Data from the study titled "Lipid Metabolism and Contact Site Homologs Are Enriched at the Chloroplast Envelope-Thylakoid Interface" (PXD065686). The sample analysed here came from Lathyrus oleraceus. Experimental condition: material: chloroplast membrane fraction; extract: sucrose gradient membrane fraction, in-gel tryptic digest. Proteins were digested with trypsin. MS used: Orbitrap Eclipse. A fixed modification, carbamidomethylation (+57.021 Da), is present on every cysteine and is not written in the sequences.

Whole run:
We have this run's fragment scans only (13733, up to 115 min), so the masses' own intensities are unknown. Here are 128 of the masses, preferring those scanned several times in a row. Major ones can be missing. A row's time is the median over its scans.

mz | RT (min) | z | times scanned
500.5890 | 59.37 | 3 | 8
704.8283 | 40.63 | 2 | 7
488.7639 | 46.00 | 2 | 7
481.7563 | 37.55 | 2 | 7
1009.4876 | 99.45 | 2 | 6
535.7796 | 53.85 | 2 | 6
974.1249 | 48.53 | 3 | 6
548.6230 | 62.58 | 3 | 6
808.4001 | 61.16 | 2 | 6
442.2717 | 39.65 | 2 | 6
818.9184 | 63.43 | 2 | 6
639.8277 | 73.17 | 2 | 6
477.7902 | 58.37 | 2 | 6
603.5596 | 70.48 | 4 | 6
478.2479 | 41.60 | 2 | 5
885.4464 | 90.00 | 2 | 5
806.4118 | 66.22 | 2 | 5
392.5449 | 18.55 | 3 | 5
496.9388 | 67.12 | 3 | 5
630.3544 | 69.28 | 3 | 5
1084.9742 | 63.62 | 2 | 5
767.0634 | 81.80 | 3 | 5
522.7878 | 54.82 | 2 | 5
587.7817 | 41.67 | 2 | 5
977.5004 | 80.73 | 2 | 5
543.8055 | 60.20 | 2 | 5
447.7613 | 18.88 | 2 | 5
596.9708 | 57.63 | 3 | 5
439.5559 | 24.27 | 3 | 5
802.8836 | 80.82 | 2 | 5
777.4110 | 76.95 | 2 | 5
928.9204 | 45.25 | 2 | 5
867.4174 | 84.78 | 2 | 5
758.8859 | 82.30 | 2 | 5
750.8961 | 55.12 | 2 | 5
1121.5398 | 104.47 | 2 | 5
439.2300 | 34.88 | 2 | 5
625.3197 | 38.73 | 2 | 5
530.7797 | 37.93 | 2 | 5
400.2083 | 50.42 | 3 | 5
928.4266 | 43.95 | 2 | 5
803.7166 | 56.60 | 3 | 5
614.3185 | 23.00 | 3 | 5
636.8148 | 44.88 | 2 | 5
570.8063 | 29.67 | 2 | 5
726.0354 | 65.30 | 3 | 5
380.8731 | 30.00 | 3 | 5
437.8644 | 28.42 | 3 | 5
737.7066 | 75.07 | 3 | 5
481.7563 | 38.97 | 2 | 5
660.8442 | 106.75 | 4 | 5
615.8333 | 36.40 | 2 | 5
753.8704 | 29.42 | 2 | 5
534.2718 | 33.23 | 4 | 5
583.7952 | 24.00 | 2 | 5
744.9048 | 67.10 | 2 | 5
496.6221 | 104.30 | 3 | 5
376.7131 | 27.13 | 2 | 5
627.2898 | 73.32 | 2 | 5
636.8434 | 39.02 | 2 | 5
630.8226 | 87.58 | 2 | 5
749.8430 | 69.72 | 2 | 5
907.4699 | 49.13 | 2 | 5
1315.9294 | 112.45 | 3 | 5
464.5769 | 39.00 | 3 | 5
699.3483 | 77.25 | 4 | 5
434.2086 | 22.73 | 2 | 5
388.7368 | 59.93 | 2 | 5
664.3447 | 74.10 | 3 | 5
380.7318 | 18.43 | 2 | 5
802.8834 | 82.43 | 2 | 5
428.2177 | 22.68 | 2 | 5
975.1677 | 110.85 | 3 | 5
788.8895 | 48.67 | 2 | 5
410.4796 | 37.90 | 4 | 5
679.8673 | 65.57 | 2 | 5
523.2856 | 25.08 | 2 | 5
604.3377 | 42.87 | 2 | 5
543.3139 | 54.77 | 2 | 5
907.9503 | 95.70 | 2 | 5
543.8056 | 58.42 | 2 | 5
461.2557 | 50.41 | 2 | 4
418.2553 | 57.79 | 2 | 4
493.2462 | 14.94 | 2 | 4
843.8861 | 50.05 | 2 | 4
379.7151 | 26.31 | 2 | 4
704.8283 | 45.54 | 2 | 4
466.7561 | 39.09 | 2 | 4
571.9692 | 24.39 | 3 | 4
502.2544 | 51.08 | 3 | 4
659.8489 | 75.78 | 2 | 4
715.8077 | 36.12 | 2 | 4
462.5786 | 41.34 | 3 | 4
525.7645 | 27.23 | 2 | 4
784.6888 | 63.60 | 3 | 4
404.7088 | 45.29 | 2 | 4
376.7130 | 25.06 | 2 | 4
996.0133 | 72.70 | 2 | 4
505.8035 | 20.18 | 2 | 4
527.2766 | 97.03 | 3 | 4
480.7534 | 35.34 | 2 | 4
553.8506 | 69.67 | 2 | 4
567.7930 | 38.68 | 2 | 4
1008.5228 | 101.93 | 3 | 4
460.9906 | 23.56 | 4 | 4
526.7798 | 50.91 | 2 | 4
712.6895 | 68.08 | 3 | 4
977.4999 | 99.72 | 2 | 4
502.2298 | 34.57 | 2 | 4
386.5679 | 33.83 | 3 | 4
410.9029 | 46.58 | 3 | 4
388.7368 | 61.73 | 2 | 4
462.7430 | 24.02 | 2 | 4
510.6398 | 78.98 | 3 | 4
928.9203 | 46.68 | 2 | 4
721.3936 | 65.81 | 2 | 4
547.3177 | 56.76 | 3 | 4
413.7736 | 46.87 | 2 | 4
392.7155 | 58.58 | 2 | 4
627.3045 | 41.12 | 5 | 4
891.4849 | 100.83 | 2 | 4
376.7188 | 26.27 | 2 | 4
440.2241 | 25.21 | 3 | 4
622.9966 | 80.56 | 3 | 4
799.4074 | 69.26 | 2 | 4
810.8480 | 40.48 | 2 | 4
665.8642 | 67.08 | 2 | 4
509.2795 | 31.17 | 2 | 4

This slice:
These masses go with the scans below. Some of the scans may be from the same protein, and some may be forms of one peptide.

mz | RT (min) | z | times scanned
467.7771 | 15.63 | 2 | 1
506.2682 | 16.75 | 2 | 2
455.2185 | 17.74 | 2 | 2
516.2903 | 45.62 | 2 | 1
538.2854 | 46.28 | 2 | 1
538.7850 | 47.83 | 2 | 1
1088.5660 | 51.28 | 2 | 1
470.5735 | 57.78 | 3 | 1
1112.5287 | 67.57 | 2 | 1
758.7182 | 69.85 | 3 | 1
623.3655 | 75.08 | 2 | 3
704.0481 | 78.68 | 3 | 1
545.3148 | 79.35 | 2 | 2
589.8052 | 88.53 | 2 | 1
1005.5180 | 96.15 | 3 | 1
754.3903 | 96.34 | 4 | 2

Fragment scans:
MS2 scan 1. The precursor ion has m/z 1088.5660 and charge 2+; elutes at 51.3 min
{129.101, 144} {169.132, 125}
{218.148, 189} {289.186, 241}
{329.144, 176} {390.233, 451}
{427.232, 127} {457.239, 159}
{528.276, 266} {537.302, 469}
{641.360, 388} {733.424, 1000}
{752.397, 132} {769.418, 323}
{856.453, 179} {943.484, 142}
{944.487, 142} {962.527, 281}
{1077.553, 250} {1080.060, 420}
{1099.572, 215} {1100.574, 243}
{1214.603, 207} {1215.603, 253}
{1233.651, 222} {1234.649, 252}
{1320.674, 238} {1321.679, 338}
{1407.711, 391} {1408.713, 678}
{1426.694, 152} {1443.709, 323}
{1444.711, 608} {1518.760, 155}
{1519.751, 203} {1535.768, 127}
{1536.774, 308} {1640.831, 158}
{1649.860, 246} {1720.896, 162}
Top hit: KAQEALQSSGVDTQPVFTAAK [almost certain]
Protein: Rhodanese domain-containing protein (KIW84_041506, A0A9D5ARN7)
Marked peaks:
{129.101, 144}(y1-H2O) {169.132, 125}(?)
{218.148, 189}(y2) {289.186, 241}(y3)
{329.144, 176}(internal AQE) {390.233, 451}(y4)
{427.232, 127}(?) {457.239, 159}(b4)
{528.276, 266}(b5) {537.302, 469}(y5)
{641.360, 388}(b6) {733.424, 1000}(y7)
{752.397, 132}(b7-NH3) {769.418, 323}(b7)
{856.453, 179}(b8) {943.484, 142}(b9)
{944.487, 142}(b9 isotope) {962.527, 281}(y9)
{1077.553, 250}(y10) {1080.060, 420}(p-NH3++)
{1099.572, 215}(b11) {1100.574, 243}(b11 isotope)
{1214.603, 207}(b12) {1215.603, 253}(b12 isotope)
{1233.651, 222}(y12) {1234.649, 252}(y12 isotope)
{1320.674, 238}(y13) {1321.679, 338}(y13 isotope)
{1407.711, 391}(y14) {1408.713, 678}(?)
{1426.694, 152}(b14-NH3) {1443.709, 323}(b14)
{1444.711, 608}(?) {1518.760, 155}(?)
{1519.751, 203}(?) {1535.768, 127}(y15)
{1536.774, 308}(?) {1640.831, 158}(?)
{1649.860, 246}(?) {1720.896, 162}(?)

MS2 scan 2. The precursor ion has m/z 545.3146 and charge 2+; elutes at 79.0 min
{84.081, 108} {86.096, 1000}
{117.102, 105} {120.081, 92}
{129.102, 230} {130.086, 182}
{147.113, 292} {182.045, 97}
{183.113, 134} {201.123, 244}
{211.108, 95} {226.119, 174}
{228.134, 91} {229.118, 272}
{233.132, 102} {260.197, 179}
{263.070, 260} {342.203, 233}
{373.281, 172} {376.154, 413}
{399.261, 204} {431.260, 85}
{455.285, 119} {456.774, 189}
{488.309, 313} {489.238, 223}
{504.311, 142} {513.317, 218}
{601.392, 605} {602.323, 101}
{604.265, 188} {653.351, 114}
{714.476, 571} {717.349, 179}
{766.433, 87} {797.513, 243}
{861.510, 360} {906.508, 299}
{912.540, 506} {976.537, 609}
Top hit: IDM[Oxidation]IIDIIK [almost certain]
Protein: ATP synthase delta chain, chloroplastic (ATPD, Q02758)
Marked peaks:
{84.081, 108}(immonium K-NH3) {86.096, 1000}(immonium L/I)
{117.102, 105}(?) {120.081, 92}(?)
{129.102, 230}(y1-H2O) {130.086, 182}(y1-NH3)
{147.113, 292}(y1) {182.045, 97}(?)
{183.113, 134}(?) {201.123, 244}(a2)
{211.108, 95}(b2-H2O) {226.119, 174}(?)
{228.134, 91}(?) {229.118, 272}(b2)
{233.132, 102}(?) {260.197, 179}(y2)
{263.070, 260}(internal DM[Oxidation]) {342.203, 233}(internal IID)
{373.281, 172}(y3) {376.154, 413}(b3)
{399.261, 204}(y7-CH4SO++) {431.260, 85}(y7++)
{455.285, 119}(internal IIDI) {456.774, 189}(?)
{488.309, 313}(y4) {489.238, 223}(b4)
{504.311, 142}(?) {513.317, 218}(p-CH4SO++)
{601.392, 605}(y5) {602.323, 101}(b5)
{604.265, 188}(?) {653.351, 114}(b6-CH4SO)
{714.476, 571}(y6) {717.349, 179}(b6)
{766.433, 87}(b7-CH4SO) {797.513, 243}(y7-CH4SO)
{861.510, 360}(y7) {906.508, 299}(?)
{912.540, 506}(y8-CH4SO) {976.537, 609}(y8)

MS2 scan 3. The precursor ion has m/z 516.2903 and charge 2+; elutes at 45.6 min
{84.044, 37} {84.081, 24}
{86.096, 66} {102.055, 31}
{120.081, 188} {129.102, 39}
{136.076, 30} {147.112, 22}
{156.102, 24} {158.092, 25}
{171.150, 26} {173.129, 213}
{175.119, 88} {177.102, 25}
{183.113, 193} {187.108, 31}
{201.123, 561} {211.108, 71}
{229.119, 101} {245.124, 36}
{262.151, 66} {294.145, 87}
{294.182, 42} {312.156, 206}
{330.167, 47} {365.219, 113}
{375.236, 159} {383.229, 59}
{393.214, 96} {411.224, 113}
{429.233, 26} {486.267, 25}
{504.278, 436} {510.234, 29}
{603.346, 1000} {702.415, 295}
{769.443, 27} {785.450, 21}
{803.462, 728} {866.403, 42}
Top hit: EVTVVELSR [almost certain]
Protein: Peptidase S49 domain-containing protein (KIW84_010733, A0A9D4YPC1)
Marked peaks:
{84.044, 37}(immonium E-H2O) {84.081, 24}(?)
{86.096, 66}(immonium L/I) {102.055, 31}(a1)
{120.081, 188}(?) {129.102, 39}(?)
{136.076, 30}(?) {147.112, 22}(?)
{156.102, 24}(?) {158.092, 25}(y1-NH3)
{171.150, 26}(?) {173.129, 213}(?)
{175.119, 88}(y1) {177.102, 25}(?)
{183.113, 193}(?) {187.108, 31}(?)
{201.123, 561}(a2) {211.108, 71}(b2-H2O)
{229.119, 101}(b2) {245.124, 36}(y2-NH3)
{262.151, 66}(y2) {294.145, 87}(?)
{294.182, 42}(?) {312.156, 206}(b3-H2O)
{330.167, 47}(b3) {365.219, 113}(?)
{375.236, 159}(y3) {383.229, 59}(?)
{393.214, 96}(?) {411.224, 113}(b4-H2O)
{429.233, 26}(b4) {486.267, 25}(y4-H2O)
{504.278, 436}(y4) {510.234, 29}(?)
{603.346, 1000}(y5) {702.415, 295}(y6)
{769.443, 27}(?) {785.450, 21}(y7-H2O)
{803.462, 728}(y7) {866.403, 42}(?)

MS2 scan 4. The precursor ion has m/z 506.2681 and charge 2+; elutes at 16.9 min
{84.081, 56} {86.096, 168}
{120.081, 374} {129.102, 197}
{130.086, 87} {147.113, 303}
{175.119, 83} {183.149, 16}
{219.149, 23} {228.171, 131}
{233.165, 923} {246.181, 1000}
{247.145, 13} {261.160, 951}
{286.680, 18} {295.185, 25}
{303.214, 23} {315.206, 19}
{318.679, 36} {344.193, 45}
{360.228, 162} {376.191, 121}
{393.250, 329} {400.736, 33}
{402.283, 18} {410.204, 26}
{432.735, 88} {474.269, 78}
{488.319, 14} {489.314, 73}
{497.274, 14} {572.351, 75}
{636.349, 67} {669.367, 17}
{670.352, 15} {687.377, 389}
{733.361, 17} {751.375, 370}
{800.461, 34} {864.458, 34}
Top hit: FIDM[Oxidation]SVKR [almost certain]
Protein: ATP synthase delta chain, chloroplastic (ATPD, Q02758)
Marked peaks:
{84.081, 56}(immonium K-NH3) {86.096, 168}(immonium L/I)
{120.081, 374}(immonium F) {129.102, 197}(?)
{130.086, 87}(?) {147.113, 303}(?)
{175.119, 83}(y1) {183.149, 16}(?)
{219.149, 23}(?) {228.171, 131}(internal VK)
{233.165, 923}(a2) {246.181, 1000}(?)
{247.145, 13}(?) {261.160, 951}(b2)
{286.680, 18}(y5-CH4SO++) {295.185, 25}(?)
{303.214, 23}(y2) {315.206, 19}(?)
{318.679, 36}(y5++) {344.193, 45}(?)
{360.228, 162}(?) {376.191, 121}(b3)
{393.250, 329}(?) {400.736, 33}(y7-CH4SO++)
{402.283, 18}(y3) {410.204, 26}(b7-H2O++)
{432.735, 88}(y7++) {474.269, 78}(p-CH4SO++)
{488.319, 14}(?) {489.314, 73}(y4)
{497.274, 14}(?) {572.351, 75}(y5-CH4SO)
{636.349, 67}(y5) {669.367, 17}(?)
{670.352, 15}(?) {687.377, 389}(y6-CH4SO)
{733.361, 17}(y6-H2O) {751.375, 370}(y6)
{800.461, 34}(y7-CH4SO) {864.458, 34}(y7)

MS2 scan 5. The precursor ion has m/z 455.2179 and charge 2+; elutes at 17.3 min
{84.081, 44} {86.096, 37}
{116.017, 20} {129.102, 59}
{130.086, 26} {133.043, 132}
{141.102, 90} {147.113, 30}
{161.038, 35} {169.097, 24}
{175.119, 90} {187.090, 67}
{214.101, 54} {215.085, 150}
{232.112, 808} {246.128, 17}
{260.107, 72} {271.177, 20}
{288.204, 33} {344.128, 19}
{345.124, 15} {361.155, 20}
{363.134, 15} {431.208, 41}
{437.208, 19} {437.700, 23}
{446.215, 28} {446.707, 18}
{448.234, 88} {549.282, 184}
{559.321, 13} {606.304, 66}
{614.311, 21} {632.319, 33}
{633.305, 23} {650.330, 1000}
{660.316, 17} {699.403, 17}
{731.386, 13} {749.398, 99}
Top hit: CVTTCIR [almost certain]
Protein: Uncharacterized protein (KIW84_060004, A0A9D4VYE8)
Marked peaks:
{84.081, 44}(?) {86.096, 37}(immonium L/I)
{116.017, 20}(?) {129.102, 59}(?)
{130.086, 26}(?) {133.043, 132}(a1)
{141.102, 90}(?) {147.113, 30}(?)
{161.038, 35}(?) {169.097, 24}(?)
{175.119, 90}(y1) {187.090, 67}(?)
{214.101, 54}(?) {215.085, 150}(?)
{232.112, 808}(a2) {246.128, 17}(?)
{260.107, 72}(b2) {271.177, 20}(y2-NH3)
{288.204, 33}(y2) {344.128, 19}(?)
{345.124, 15}(internal TTC-H2O) {361.155, 20}(b3)
{363.134, 15}(internal TTC) {431.208, 41}(y3-NH3)
{437.208, 19}(?) {437.700, 23}(?)
{446.215, 28}(p-H2O++) {446.707, 18}(p-NH3++)
{448.234, 88}(y3) {549.282, 184}(y4)
{559.321, 13}(?) {606.304, 66}(?)
{614.311, 21}(?) {632.319, 33}(y5-H2O)
{633.305, 23}(y5-NH3) {650.330, 1000}(y5)
{660.316, 17}(?) {699.403, 17}(?)
{731.386, 13}(y6-H2O) {749.398, 99}(y6)

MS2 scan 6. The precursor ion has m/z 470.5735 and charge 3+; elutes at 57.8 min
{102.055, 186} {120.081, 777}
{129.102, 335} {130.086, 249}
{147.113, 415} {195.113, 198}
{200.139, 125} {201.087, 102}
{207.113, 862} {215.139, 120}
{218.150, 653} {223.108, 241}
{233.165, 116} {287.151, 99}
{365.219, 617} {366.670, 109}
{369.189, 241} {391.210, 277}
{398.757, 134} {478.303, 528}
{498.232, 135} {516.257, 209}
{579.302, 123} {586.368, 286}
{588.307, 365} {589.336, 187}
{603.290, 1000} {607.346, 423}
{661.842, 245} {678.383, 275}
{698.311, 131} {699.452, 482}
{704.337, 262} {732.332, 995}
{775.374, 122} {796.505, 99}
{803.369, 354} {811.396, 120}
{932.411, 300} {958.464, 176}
Top hit: SFRPDEAELFAK [almost certain]
Protein: Peptidase S49 domain-containing protein (KIW84_010733, A0A9D4YPC1)
Marked peaks:
{102.055, 186}(immonium E) {120.081, 777}(immonium F)
{129.102, 335}(y1-H2O) {130.086, 249}(y1-NH3)
{147.113, 415}(y1) {195.113, 198}(?)
{200.139, 125}(y2-H2O) {201.087, 102}(internal EA)
{207.113, 862}(a2) {215.139, 120}(?)
{218.150, 653}(y2) {223.108, 241}(?)
{233.165, 116}(?) {287.151, 99}(?)
{365.219, 617}(y3) {366.670, 109}(b6++)
{369.189, 241}(internal RPD) {391.210, 277}(b3)
{398.757, 134}(?) {478.303, 528}(y4)
{498.232, 135}(internal RPDE) {516.257, 209}(internal FRPD)
{579.302, 123}(y10-H2O++) {586.368, 286}(?)
{588.307, 365}(y10++) {589.336, 187}(y5-H2O)
{603.290, 1000}(b5) {607.346, 423}(y5)
{661.842, 245}(y11++) {678.383, 275}(y6)
{698.311, 131}(?) {699.452, 482}(?)
{704.337, 262}(a6) {732.332, 995}(b6)
{775.374, 122}(a7) {796.505, 99}(?)
{803.369, 354}(b7) {811.396, 120}(?)
{932.411, 300}(b8) {958.464, 176}(?)

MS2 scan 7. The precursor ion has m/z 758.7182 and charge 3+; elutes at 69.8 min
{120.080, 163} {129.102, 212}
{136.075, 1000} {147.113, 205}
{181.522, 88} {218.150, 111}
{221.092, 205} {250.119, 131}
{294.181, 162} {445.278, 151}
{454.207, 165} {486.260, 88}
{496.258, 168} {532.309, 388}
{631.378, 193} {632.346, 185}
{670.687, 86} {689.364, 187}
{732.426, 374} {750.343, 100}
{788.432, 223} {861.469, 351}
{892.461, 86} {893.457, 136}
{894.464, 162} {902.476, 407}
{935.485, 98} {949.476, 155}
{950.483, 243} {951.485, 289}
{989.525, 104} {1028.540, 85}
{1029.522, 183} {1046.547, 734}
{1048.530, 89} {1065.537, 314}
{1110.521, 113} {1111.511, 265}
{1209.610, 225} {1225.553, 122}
Top hit: KQDFIGVNYYGQETVSGAGLK [almost certain]
Protein: Beta-glucosidase-like sfr2 (KIW84_040807, A0A9D4X830)
Marked peaks:
{120.080, 163}(b2-H2O++) {129.102, 212}(y1-H2O)
{136.075, 1000}(immonium Y) {147.113, 205}(y1)
{181.522, 88}(?) {218.150, 111}(?)
{221.092, 205}(internal YG) {250.119, 131}(?)
{294.181, 162}(?) {445.278, 151}(y5)
{454.207, 165}(?) {486.260, 88}(y10-H2O++)
{496.258, 168}(?) {532.309, 388}(y6)
{631.378, 193}(y7) {632.346, 185}(b5)
{670.687, 86}(?) {689.364, 187}(b6)
{732.426, 374}(y8) {750.343, 100}(?)
{788.432, 223}(b7) {861.469, 351}(y9)
{892.461, 86}(?) {893.457, 136}(?)
{894.464, 162}(?) {902.476, 407}(b8)
{935.485, 98}(?) {949.476, 155}(?)
{950.483, 243}(?) {951.485, 289}(?)
{989.525, 104}(y10) {1028.540, 85}(y11-H2O)
{1029.522, 183}(y11-NH3) {1046.547, 734}(y11)
{1048.530, 89}(?) {1065.537, 314}(b9)
{1110.521, 113}(?) {1111.511, 265}(?)
{1209.610, 225}(y12) {1225.553, 122}(?)

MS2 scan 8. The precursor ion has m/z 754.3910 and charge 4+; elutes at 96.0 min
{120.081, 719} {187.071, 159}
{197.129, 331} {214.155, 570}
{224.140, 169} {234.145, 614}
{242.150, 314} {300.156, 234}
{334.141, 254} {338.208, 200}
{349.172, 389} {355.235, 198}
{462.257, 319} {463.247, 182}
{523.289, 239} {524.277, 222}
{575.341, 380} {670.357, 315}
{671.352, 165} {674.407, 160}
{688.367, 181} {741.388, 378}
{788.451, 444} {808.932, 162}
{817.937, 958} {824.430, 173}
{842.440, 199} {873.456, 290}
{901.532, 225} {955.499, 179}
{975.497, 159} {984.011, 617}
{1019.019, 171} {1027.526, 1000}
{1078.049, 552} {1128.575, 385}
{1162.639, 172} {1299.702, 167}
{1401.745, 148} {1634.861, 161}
Top hit: QLIGEFATTSGFQPHTHNFLNVLIDSK [almost certain]
Protein: ATP synthase delta chain, chloroplastic (ATPD, Q02758)
Marked peaks:
{120.081, 719}(immonium F) {187.071, 159}(internal GE)
{197.129, 331}(?) {214.155, 570}(a2)
{224.140, 169}(b2-H2O) {234.145, 614}(y2)
{242.150, 314}(b2) {300.156, 234}(internal IGE)
{334.141, 254}(internal GEF) {338.208, 200}(b3-NH3)
{349.172, 389}(y3) {355.235, 198}(b3)
{462.257, 319}(y4) {463.247, 182}(?)
{523.289, 239}(b5-H2O) {524.277, 222}(b5-NH3)
{575.341, 380}(y5) {670.357, 315}(b6-H2O)
{671.352, 165}(?) {674.407, 160}(y6)
{688.367, 181}(b6) {741.388, 378}(b7-H2O)
{788.451, 444}(y7) {808.932, 162}(y14-H2O++)
{817.937, 958}(y14++) {824.430, 173}(?)
{842.440, 199}(b8-H2O) {873.456, 290}(y15-NH3++)
{901.532, 225}(y8) {955.499, 179}(y16++)
{975.497, 159}(y17-NH3++) {984.011, 617}(y17++)
{1019.019, 171}(y18-NH3++) {1027.526, 1000}(y18++)
{1078.049, 552}(y19++) {1128.575, 385}(y20++)
{1162.639, 172}(y10) {1299.702, 167}(y11)
{1401.745, 148}(?) {1634.861, 161}(y14)

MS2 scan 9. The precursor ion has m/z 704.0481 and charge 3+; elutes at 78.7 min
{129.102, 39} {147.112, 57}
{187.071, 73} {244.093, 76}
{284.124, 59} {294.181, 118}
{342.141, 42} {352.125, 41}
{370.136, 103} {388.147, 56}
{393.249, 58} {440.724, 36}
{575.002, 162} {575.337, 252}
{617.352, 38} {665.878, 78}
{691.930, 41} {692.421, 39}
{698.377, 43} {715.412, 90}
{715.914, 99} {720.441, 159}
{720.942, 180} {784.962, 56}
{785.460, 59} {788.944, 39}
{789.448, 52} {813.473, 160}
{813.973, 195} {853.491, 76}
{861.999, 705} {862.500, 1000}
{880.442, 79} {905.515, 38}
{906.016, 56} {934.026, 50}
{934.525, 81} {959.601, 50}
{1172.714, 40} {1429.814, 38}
Top hit: GGEGSPGEGPLNVTRPLVVFK [almost certain]
Protein: Uncharacterized protein (KIW84_060004, A0A9D4VYE8)
Marked peaks:
{129.102, 39}(y1-H2O) {147.112, 57}(y1)
{187.071, 73}(internal GE) {244.093, 76}(b3)
{284.124, 59}(internal PGE) {294.181, 118}(y2)
{342.141, 42}(?) {352.125, 41}(?)
{370.136, 103}(b5-H2O) {388.147, 56}(b5)
{393.249, 58}(y3) {440.724, 36}(?)
{575.002, 162}(?) {575.337, 252}(?)
{617.352, 38}(?) {665.878, 78}(?)
{691.930, 41}(y12++) {692.421, 39}(?)
{698.377, 43}(p-NH3+++) {715.412, 90}(?)
{715.914, 99}(?) {720.441, 159}(y13++)
{720.942, 180}(y13++ isotope) {784.962, 56}(y14++)
{785.460, 59}(y14++ isotope) {788.944, 39}(?)
{789.448, 52}(?) {813.473, 160}(y15++)
{813.973, 195}(y15++ isotope) {853.491, 76}(y16-NH3++)
{861.999, 705}(y16++) {862.500, 1000}(y16++ isotope)
{880.442, 79}(?) {905.515, 38}(y17++)
{906.016, 56}(y17++ isotope) {934.026, 50}(y18++)
{934.525, 81}(y18++ isotope) {959.601, 50}(y8)
{1172.714, 40}(y10) {1429.814, 38}(?)

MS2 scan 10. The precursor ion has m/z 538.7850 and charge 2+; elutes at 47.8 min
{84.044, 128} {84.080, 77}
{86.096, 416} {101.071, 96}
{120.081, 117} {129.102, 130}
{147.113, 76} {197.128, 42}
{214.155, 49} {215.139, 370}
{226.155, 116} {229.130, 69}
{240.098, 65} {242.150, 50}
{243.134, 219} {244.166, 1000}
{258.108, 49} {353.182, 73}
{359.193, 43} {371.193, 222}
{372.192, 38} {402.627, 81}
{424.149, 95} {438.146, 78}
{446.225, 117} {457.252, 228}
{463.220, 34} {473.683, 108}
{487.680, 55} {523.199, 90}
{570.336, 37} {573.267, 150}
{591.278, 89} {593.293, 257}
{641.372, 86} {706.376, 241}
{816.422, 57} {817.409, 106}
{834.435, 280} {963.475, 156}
Top hit: IEQLFSDPK [almost certain]
Protein: ATP synthase delta chain, chloroplastic (ATPD, Q02758)
Marked peaks:
{84.044, 128}(immonium E-H2O) {84.080, 77}(immonium K-NH3)
{86.096, 416}(immonium L/I) {101.071, 96}(immonium Q)
{120.081, 117}(immonium F) {129.102, 130}(y1-H2O)
{147.113, 76}(y1) {197.128, 42}(?)
{214.155, 49}(internal QL-CO) {215.139, 370}(a2)
{226.155, 116}(y2-H2O) {229.130, 69}(?)
{240.098, 65}(internal EQ-H2O) {242.150, 50}(internal QL)
{243.134, 219}(b2) {244.166, 1000}(y2)
{258.108, 49}(internal EQ) {353.182, 73}(b3-H2O)
{359.193, 43}(y3) {371.193, 222}(b3)
{372.192, 38}(?) {402.627, 81}(?)
{424.149, 95}(?) {438.146, 78}(?)
{446.225, 117}(y4) {457.252, 228}(?)
{463.220, 34}(internal LFSD) {473.683, 108}(?)
{487.680, 55}(?) {523.199, 90}(?)
{570.336, 37}(?) {573.267, 150}(?)
{591.278, 89}(?) {593.293, 257}(y5)
{641.372, 86}(?) {706.376, 241}(y6)
{816.422, 57}(y7-H2O) {817.409, 106}(y7-NH3)
{834.435, 280}(y7) {963.475, 156}(y8)

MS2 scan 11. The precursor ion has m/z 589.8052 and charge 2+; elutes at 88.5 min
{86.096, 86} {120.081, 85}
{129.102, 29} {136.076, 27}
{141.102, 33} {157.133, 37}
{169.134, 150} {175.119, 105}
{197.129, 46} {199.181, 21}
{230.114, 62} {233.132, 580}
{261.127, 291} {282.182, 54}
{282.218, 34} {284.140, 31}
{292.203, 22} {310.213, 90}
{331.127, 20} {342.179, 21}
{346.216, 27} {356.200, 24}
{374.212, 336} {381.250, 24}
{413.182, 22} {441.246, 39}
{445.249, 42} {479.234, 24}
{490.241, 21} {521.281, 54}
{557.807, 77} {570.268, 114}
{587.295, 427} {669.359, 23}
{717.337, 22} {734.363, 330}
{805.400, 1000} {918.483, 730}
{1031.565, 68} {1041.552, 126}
Top hit: M[Oxidation]LIAFPWER [almost certain]
Protein: Peptidase S49 domain-containing protein (KIW84_010733, A0A9D4YPC1)
Marked peaks:
{86.096, 86}(immonium L/I) {120.081, 85}(immonium F)
{129.102, 29}(?) {136.076, 27}(?)
{141.102, 33}(?) {157.133, 37}(?)
{169.134, 150}(?) {175.119, 105}(y1)
{197.129, 46}(b2-CH4SO) {199.181, 21}(?)
{230.114, 62}(?) {233.132, 580}(a2)
{261.127, 291}(b2) {282.182, 54}(?)
{282.218, 34}(?) {284.140, 31}(internal PW)
{292.203, 22}(?) {310.213, 90}(b3-CH4SO)
{331.127, 20}(?) {342.179, 21}(?)
{346.216, 27}(a3) {356.200, 24}(b3-H2O)
{374.212, 336}(b3) {381.250, 24}(b4-CH4SO)
{413.182, 22}(internal PWE) {441.246, 39}(?)
{445.249, 42}(b4) {479.234, 24}(?)
{490.241, 21}(y3) {521.281, 54}(?)
{557.807, 77}(p-CH4SO++) {570.268, 114}(y4-NH3)
{587.295, 427}(y4) {669.359, 23}(?)
{717.337, 22}(y5-NH3) {734.363, 330}(y5)
{805.400, 1000}(y6) {918.483, 730}(y7)
{1031.565, 68}(y8) {1041.552, 126}(?)

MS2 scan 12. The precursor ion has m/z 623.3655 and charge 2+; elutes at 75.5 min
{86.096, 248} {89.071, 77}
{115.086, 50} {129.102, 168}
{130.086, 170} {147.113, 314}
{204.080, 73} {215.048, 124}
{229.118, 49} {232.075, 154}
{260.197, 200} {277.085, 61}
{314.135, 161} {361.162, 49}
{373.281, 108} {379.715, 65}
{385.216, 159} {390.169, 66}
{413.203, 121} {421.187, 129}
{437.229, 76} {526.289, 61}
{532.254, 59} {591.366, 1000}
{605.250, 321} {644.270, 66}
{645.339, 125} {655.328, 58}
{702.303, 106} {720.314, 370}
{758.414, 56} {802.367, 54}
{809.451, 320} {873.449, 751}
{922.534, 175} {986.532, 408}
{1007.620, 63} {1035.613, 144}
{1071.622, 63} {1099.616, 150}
Relative to scan 2, this peptide measures about 156.10 Da heavier. Recurring here: that scan's y1, y2 and y3. Shifted by that mass: that scan's b2 to 385.216 (b3 here), b3 to 532.254 (b4 here), b4 to 645.339 (b5 here), b6 to 873.449 (b7 here).
Top hit: RIDM[Oxidation]IIDIIK [almost certain]
Protein: ATP synthase delta chain, chloroplastic (ATPD, Q02758)
Marked peaks:
{86.096, 248}(immonium L/I) {89.071, 77}(?)
{115.086, 50}(?) {129.102, 168}(y1-H2O)
{130.086, 170}(y1-NH3) {147.113, 314}(y1)
{204.080, 73}(?) {215.048, 124}(?)
{229.118, 49}(internal ID) {232.075, 154}(?)
{260.197, 200}(y2) {277.085, 61}(?)
{314.135, 161}(?) {361.162, 49}(?)
{373.281, 108}(y3) {379.715, 65}(b6++)
{385.216, 159}(b3) {390.169, 66}(?)
{413.203, 121}(?) {421.187, 129}(?)
{437.229, 76}(b7++) {526.289, 61}(?)
{532.254, 59}(b4) {591.366, 1000}(p-CH4SO++)
{605.250, 321}(?) {644.270, 66}(?)
{645.339, 125}(b5) {655.328, 58}(?)
{702.303, 106}(?) {720.314, 370}(?)
{758.414, 56}(?) {802.367, 54}(?)
{809.451, 320}(b7-CH4SO) {873.449, 751}(b7)
{922.534, 175}(b8-CH4SO) {986.532, 408}(b8)
{1007.620, 63}(?) {1035.613, 144}(b9-CH4SO)
{1071.622, 63}(a9) {1099.616, 150}(b9)

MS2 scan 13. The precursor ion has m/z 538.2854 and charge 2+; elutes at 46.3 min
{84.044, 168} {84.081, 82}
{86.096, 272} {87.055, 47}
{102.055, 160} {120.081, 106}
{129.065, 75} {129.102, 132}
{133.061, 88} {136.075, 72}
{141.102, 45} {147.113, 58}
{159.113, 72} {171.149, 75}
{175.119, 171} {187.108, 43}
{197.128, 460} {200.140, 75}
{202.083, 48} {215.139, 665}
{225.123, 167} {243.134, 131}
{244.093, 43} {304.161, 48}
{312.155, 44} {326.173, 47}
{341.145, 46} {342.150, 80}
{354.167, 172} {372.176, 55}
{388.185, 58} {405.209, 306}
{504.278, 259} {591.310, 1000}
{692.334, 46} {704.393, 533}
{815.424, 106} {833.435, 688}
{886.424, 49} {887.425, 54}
Top hit: EIELSVTER [almost certain]
Protein: a variant or close relative of Chaperone protein ClpC, chloroplastic (P35100)
Marked peaks:
{84.044, 168}(immonium E-H2O) {84.081, 82}(?)
{86.096, 272}(immonium L/I) {87.055, 47}(?)
{102.055, 160}(a1) {120.081, 106}(?)
{129.065, 75}(?) {129.102, 132}(?)
{133.061, 88}(?) {136.075, 72}(?)
{141.102, 45}(?) {147.113, 58}(?)
{159.113, 72}(internal SV-CO) {171.149, 75}(?)
{175.119, 171}(y1) {187.108, 43}(internal SV)
{197.128, 460}(?) {200.140, 75}(?)
{202.083, 48}(?) {215.139, 665}(a2)
{225.123, 167}(b2-H2O) {243.134, 131}(b2)
{244.093, 43}(?) {304.161, 48}(y2)
{312.155, 44}(?) {326.173, 47}(?)
{341.145, 46}(?) {342.150, 80}(?)
{354.167, 172}(b3-H2O) {372.176, 55}(b3)
{388.185, 58}(y3-NH3) {405.209, 306}(y3)
{504.278, 259}(y4) {591.310, 1000}(y5)
{692.334, 46}(?) {704.393, 533}(y6)
{815.424, 106}(y7-H2O) {833.435, 688}(y7)
{886.424, 49}(?) {887.425, 54}(?)

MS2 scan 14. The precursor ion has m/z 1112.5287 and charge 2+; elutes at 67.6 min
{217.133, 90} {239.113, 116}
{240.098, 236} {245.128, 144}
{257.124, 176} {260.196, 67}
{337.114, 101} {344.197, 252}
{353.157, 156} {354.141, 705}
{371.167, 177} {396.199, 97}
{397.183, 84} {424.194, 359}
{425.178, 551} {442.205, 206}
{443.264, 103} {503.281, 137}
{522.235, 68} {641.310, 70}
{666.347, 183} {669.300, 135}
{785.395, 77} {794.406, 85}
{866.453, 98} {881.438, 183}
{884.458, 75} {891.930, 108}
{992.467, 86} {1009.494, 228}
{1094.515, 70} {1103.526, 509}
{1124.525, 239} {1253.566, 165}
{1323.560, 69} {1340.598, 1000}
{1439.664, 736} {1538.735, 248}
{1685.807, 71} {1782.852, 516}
Top hit: QQNAPFVVSEDQSQYNELK [almost certain]
Protein: Transmembrane protein (KIW84_053393, A0A9D4WT45)
Marked peaks:
{217.133, 90}(internal PF-CO) {239.113, 116}(b2-H2O)
{240.098, 236}(b2-NH3) {245.128, 144}(internal PF)
{257.124, 176}(b2) {260.196, 67}(y2)
{337.114, 101}(?) {344.197, 252}(internal PFV)
{353.157, 156}(b3-H2O) {354.141, 705}(b3-NH3)
{371.167, 177}(b3) {396.199, 97}(?)
{397.183, 84}(?) {424.194, 359}(b4-H2O)
{425.178, 551}(b4-NH3) {442.205, 206}(b4)
{443.264, 103}(internal PFVV) {503.281, 137}(y4)
{522.235, 68}(b5-NH3) {641.310, 70}(?)
{666.347, 183}(y5) {669.300, 135}(b6-NH3)
{785.395, 77}(b7) {794.406, 85}(y6)
{866.453, 98}(b8-H2O) {881.438, 183}(y7)
{884.458, 75}(b8) {891.930, 108}(y15++)
{992.467, 86}(y8-NH3) {1009.494, 228}(y8)
{1094.515, 70}(?) {1103.526, 509}(p-H2O++)
{1124.525, 239}(y9) {1253.566, 165}(y10)
{1323.560, 69}(y11-NH3) {1340.598, 1000}(y11)
{1439.664, 736}(y12) {1538.735, 248}(y13)
{1685.807, 71}(y14) {1782.852, 516}(y15)

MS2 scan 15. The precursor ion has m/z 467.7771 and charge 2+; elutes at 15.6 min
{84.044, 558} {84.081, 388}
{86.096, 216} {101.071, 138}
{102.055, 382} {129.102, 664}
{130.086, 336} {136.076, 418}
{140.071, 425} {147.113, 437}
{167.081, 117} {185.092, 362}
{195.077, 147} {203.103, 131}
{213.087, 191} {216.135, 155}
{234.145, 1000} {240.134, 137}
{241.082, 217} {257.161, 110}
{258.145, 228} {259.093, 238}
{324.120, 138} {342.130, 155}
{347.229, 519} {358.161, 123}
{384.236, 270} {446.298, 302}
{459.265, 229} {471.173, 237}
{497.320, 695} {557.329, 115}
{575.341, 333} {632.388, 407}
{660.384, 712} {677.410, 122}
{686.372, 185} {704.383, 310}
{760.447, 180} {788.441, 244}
Top hit: RNILYQK [almost certain]
Protein: GST N-terminal domain-containing protein (KIW84_062223, A0A9D4W6H8)
Marked peaks:
{84.044, 558}(immonium Q-NH3) {84.081, 388}(immonium K-NH3)
{86.096, 216}(immonium L/I) {101.071, 138}(immonium Q)
{102.055, 382}(?) {129.102, 664}(y1-H2O)
{130.086, 336}(y1-NH3) {136.076, 418}(immonium Y)
{140.071, 425}(?) {147.113, 437}(y1)
{167.081, 117}(?) {185.092, 362}(?)
{195.077, 147}(?) {203.103, 131}(?)
{213.087, 191}(?) {216.135, 155}(?)
{234.145, 1000}(?) {240.134, 137}(?)
{241.082, 217}(?) {257.161, 110}(y2-H2O)
{258.145, 228}(y2-NH3) {259.093, 238}(?)
{324.120, 138}(?) {342.130, 155}(?)
{347.229, 519}(?) {358.161, 123}(?)
{384.236, 270}(b3) {446.298, 302}(?)
{459.265, 229}(p-NH3++) {471.173, 237}(?)
{497.320, 695}(b4) {557.329, 115}(?)
{575.341, 333}(?) {632.388, 407}(a5)
{660.384, 712}(b5) {677.410, 122}(?)
{686.372, 185}(?) {704.383, 310}(?)
{760.447, 180}(a6) {788.441, 244}(b6)
Probable second peptide in the scan: ETEEVISK/2 at m/z 467.74, with y2 234.145, y3 347.229, y4 446.298, y5 575.341, y6 704.383

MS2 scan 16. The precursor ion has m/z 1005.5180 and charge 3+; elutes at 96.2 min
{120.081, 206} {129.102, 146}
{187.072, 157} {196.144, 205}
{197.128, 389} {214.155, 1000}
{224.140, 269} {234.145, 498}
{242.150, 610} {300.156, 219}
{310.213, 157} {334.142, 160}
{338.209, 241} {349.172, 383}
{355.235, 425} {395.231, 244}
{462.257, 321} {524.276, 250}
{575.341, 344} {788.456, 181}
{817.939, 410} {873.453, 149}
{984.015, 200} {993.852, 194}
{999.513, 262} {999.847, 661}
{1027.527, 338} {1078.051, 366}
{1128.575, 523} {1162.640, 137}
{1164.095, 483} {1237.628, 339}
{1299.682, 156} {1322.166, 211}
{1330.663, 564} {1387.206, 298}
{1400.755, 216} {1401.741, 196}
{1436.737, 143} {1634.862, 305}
Same neutral mass as scan 8, at another charge and at about the same time. Shared peaks include scan 8's y7, y10, y14, y14++, y17++, y18++, y19++ and y20++.
Top hit: QLIGEFATTSGFQPHTHNFLNVLIDSK [almost certain]
Protein: ATP synthase delta chain, chloroplastic (ATPD, Q02758)
Marked peaks:
{120.081, 206}(immonium F) {129.102, 146}(y1-H2O)
{187.072, 157}(internal GE) {196.144, 205}(?)
{197.128, 389}(?) {214.155, 1000}(a2)
{224.140, 269}(b2-H2O) {234.145, 498}(y2)
{242.150, 610}(b2) {300.156, 219}(internal IGE)
{310.213, 157}(?) {334.142, 160}(internal GEF)
{338.209, 241}(b3-NH3) {349.172, 383}(y3)
{355.235, 425}(b3) {395.231, 244}(b4-NH3)
{462.257, 321}(y4) {524.276, 250}(b5-NH3)
{575.341, 344}(y5) {788.456, 181}(y7)
{817.939, 410}(y14++) {873.453, 149}(y15-NH3++)
{984.015, 200}(y17++) {993.852, 194}(?)
{999.513, 262}(p-H2O+++) {999.847, 661}(p-NH3+++)
{1027.527, 338}(y18++) {1078.051, 366}(y19++)
{1128.575, 523}(y20++) {1162.640, 137}(y10)
{1164.095, 483}(y21++) {1237.628, 339}(y22++)
{1299.682, 156}(?) {1322.166, 211}(?)
{1330.663, 564}(y24++) {1387.206, 298}(y25++)
{1400.755, 216}(y12) {1401.741, 196}(?)
{1436.737, 143}(?) {1634.862, 305}(y14)

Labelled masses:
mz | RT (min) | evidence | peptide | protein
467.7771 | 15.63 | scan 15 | RNILYQK | GST N-terminal domain-containing protein (A0A9D4W6H8)
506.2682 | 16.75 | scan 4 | FIDM[Oxidation]SVKR | ATPD
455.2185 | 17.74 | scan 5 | CVTTCIR | Uncharacterized protein (A0A9D4VYE8)
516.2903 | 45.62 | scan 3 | EVTVVELSR | Peptidase S49 domain-containing protein (A0A9D4YPC1)
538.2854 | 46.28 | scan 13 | EIELSVTER | a variant or close relative of Chaperone protein ClpC, chloroplastic (P35100)
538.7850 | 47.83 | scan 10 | IEQLFSDPK | ATPD
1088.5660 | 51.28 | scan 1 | KAQEALQSSGVDTQPVFTAAK | Rhodanese domain-containing protein (A0A9D5ARN7)
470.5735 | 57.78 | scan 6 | SFRPDEAELFAK | Peptidase S49 domain-containing protein (A0A9D4YPC1)
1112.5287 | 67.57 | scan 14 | QQNAPFVVSEDQSQYNELK | Transmembrane protein (A0A9D4WT45)
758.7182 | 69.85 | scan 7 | KQDFIGVNYYGQETVSGAGLK | Beta-glucosidase-like sfr2 (A0A9D4X830)
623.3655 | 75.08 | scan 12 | RIDM[Oxidation]IIDIIK | ATPD
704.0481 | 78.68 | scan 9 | GGEGSPGEGPLNVTRPLVVFK | Uncharacterized protein (A0A9D4VYE8)
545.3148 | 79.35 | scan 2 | IDM[Oxidation]IIDIIK | ATPD
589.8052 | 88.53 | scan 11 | M[Oxidation]LIAFPWER | Peptidase S49 domain-containing protein (A0A9D4YPC1)
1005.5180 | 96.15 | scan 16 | QLIGEFATTSGFQPHTHNFLNVLIDSK | ATPD
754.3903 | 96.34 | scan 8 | QLIGEFATTSGFQPHTHNFLNVLIDSK | ATPD

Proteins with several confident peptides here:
- Scans 2, 4, 8, 10, 12 and 16: 5 peptides of ATP synthase delta chain, chloroplastic (ATPD, Q02758). These scans cover residues 96-104, 121-157 and 226-233 of its 251 residues.
- Scans 3, 6 and 11: 3 peptides of Peptidase S49 domain-containing protein (KIW84_010733, A0A9D4YPC1). These scans cover residues 117-125, 525-536 and 604-612 of its 680 residues.
- Scans 5 and 9: 2 peptides of Uncharacterized protein (KIW84_060004, A0A9D4VYE8). These scans cover residues 118-145 of its 172 residues.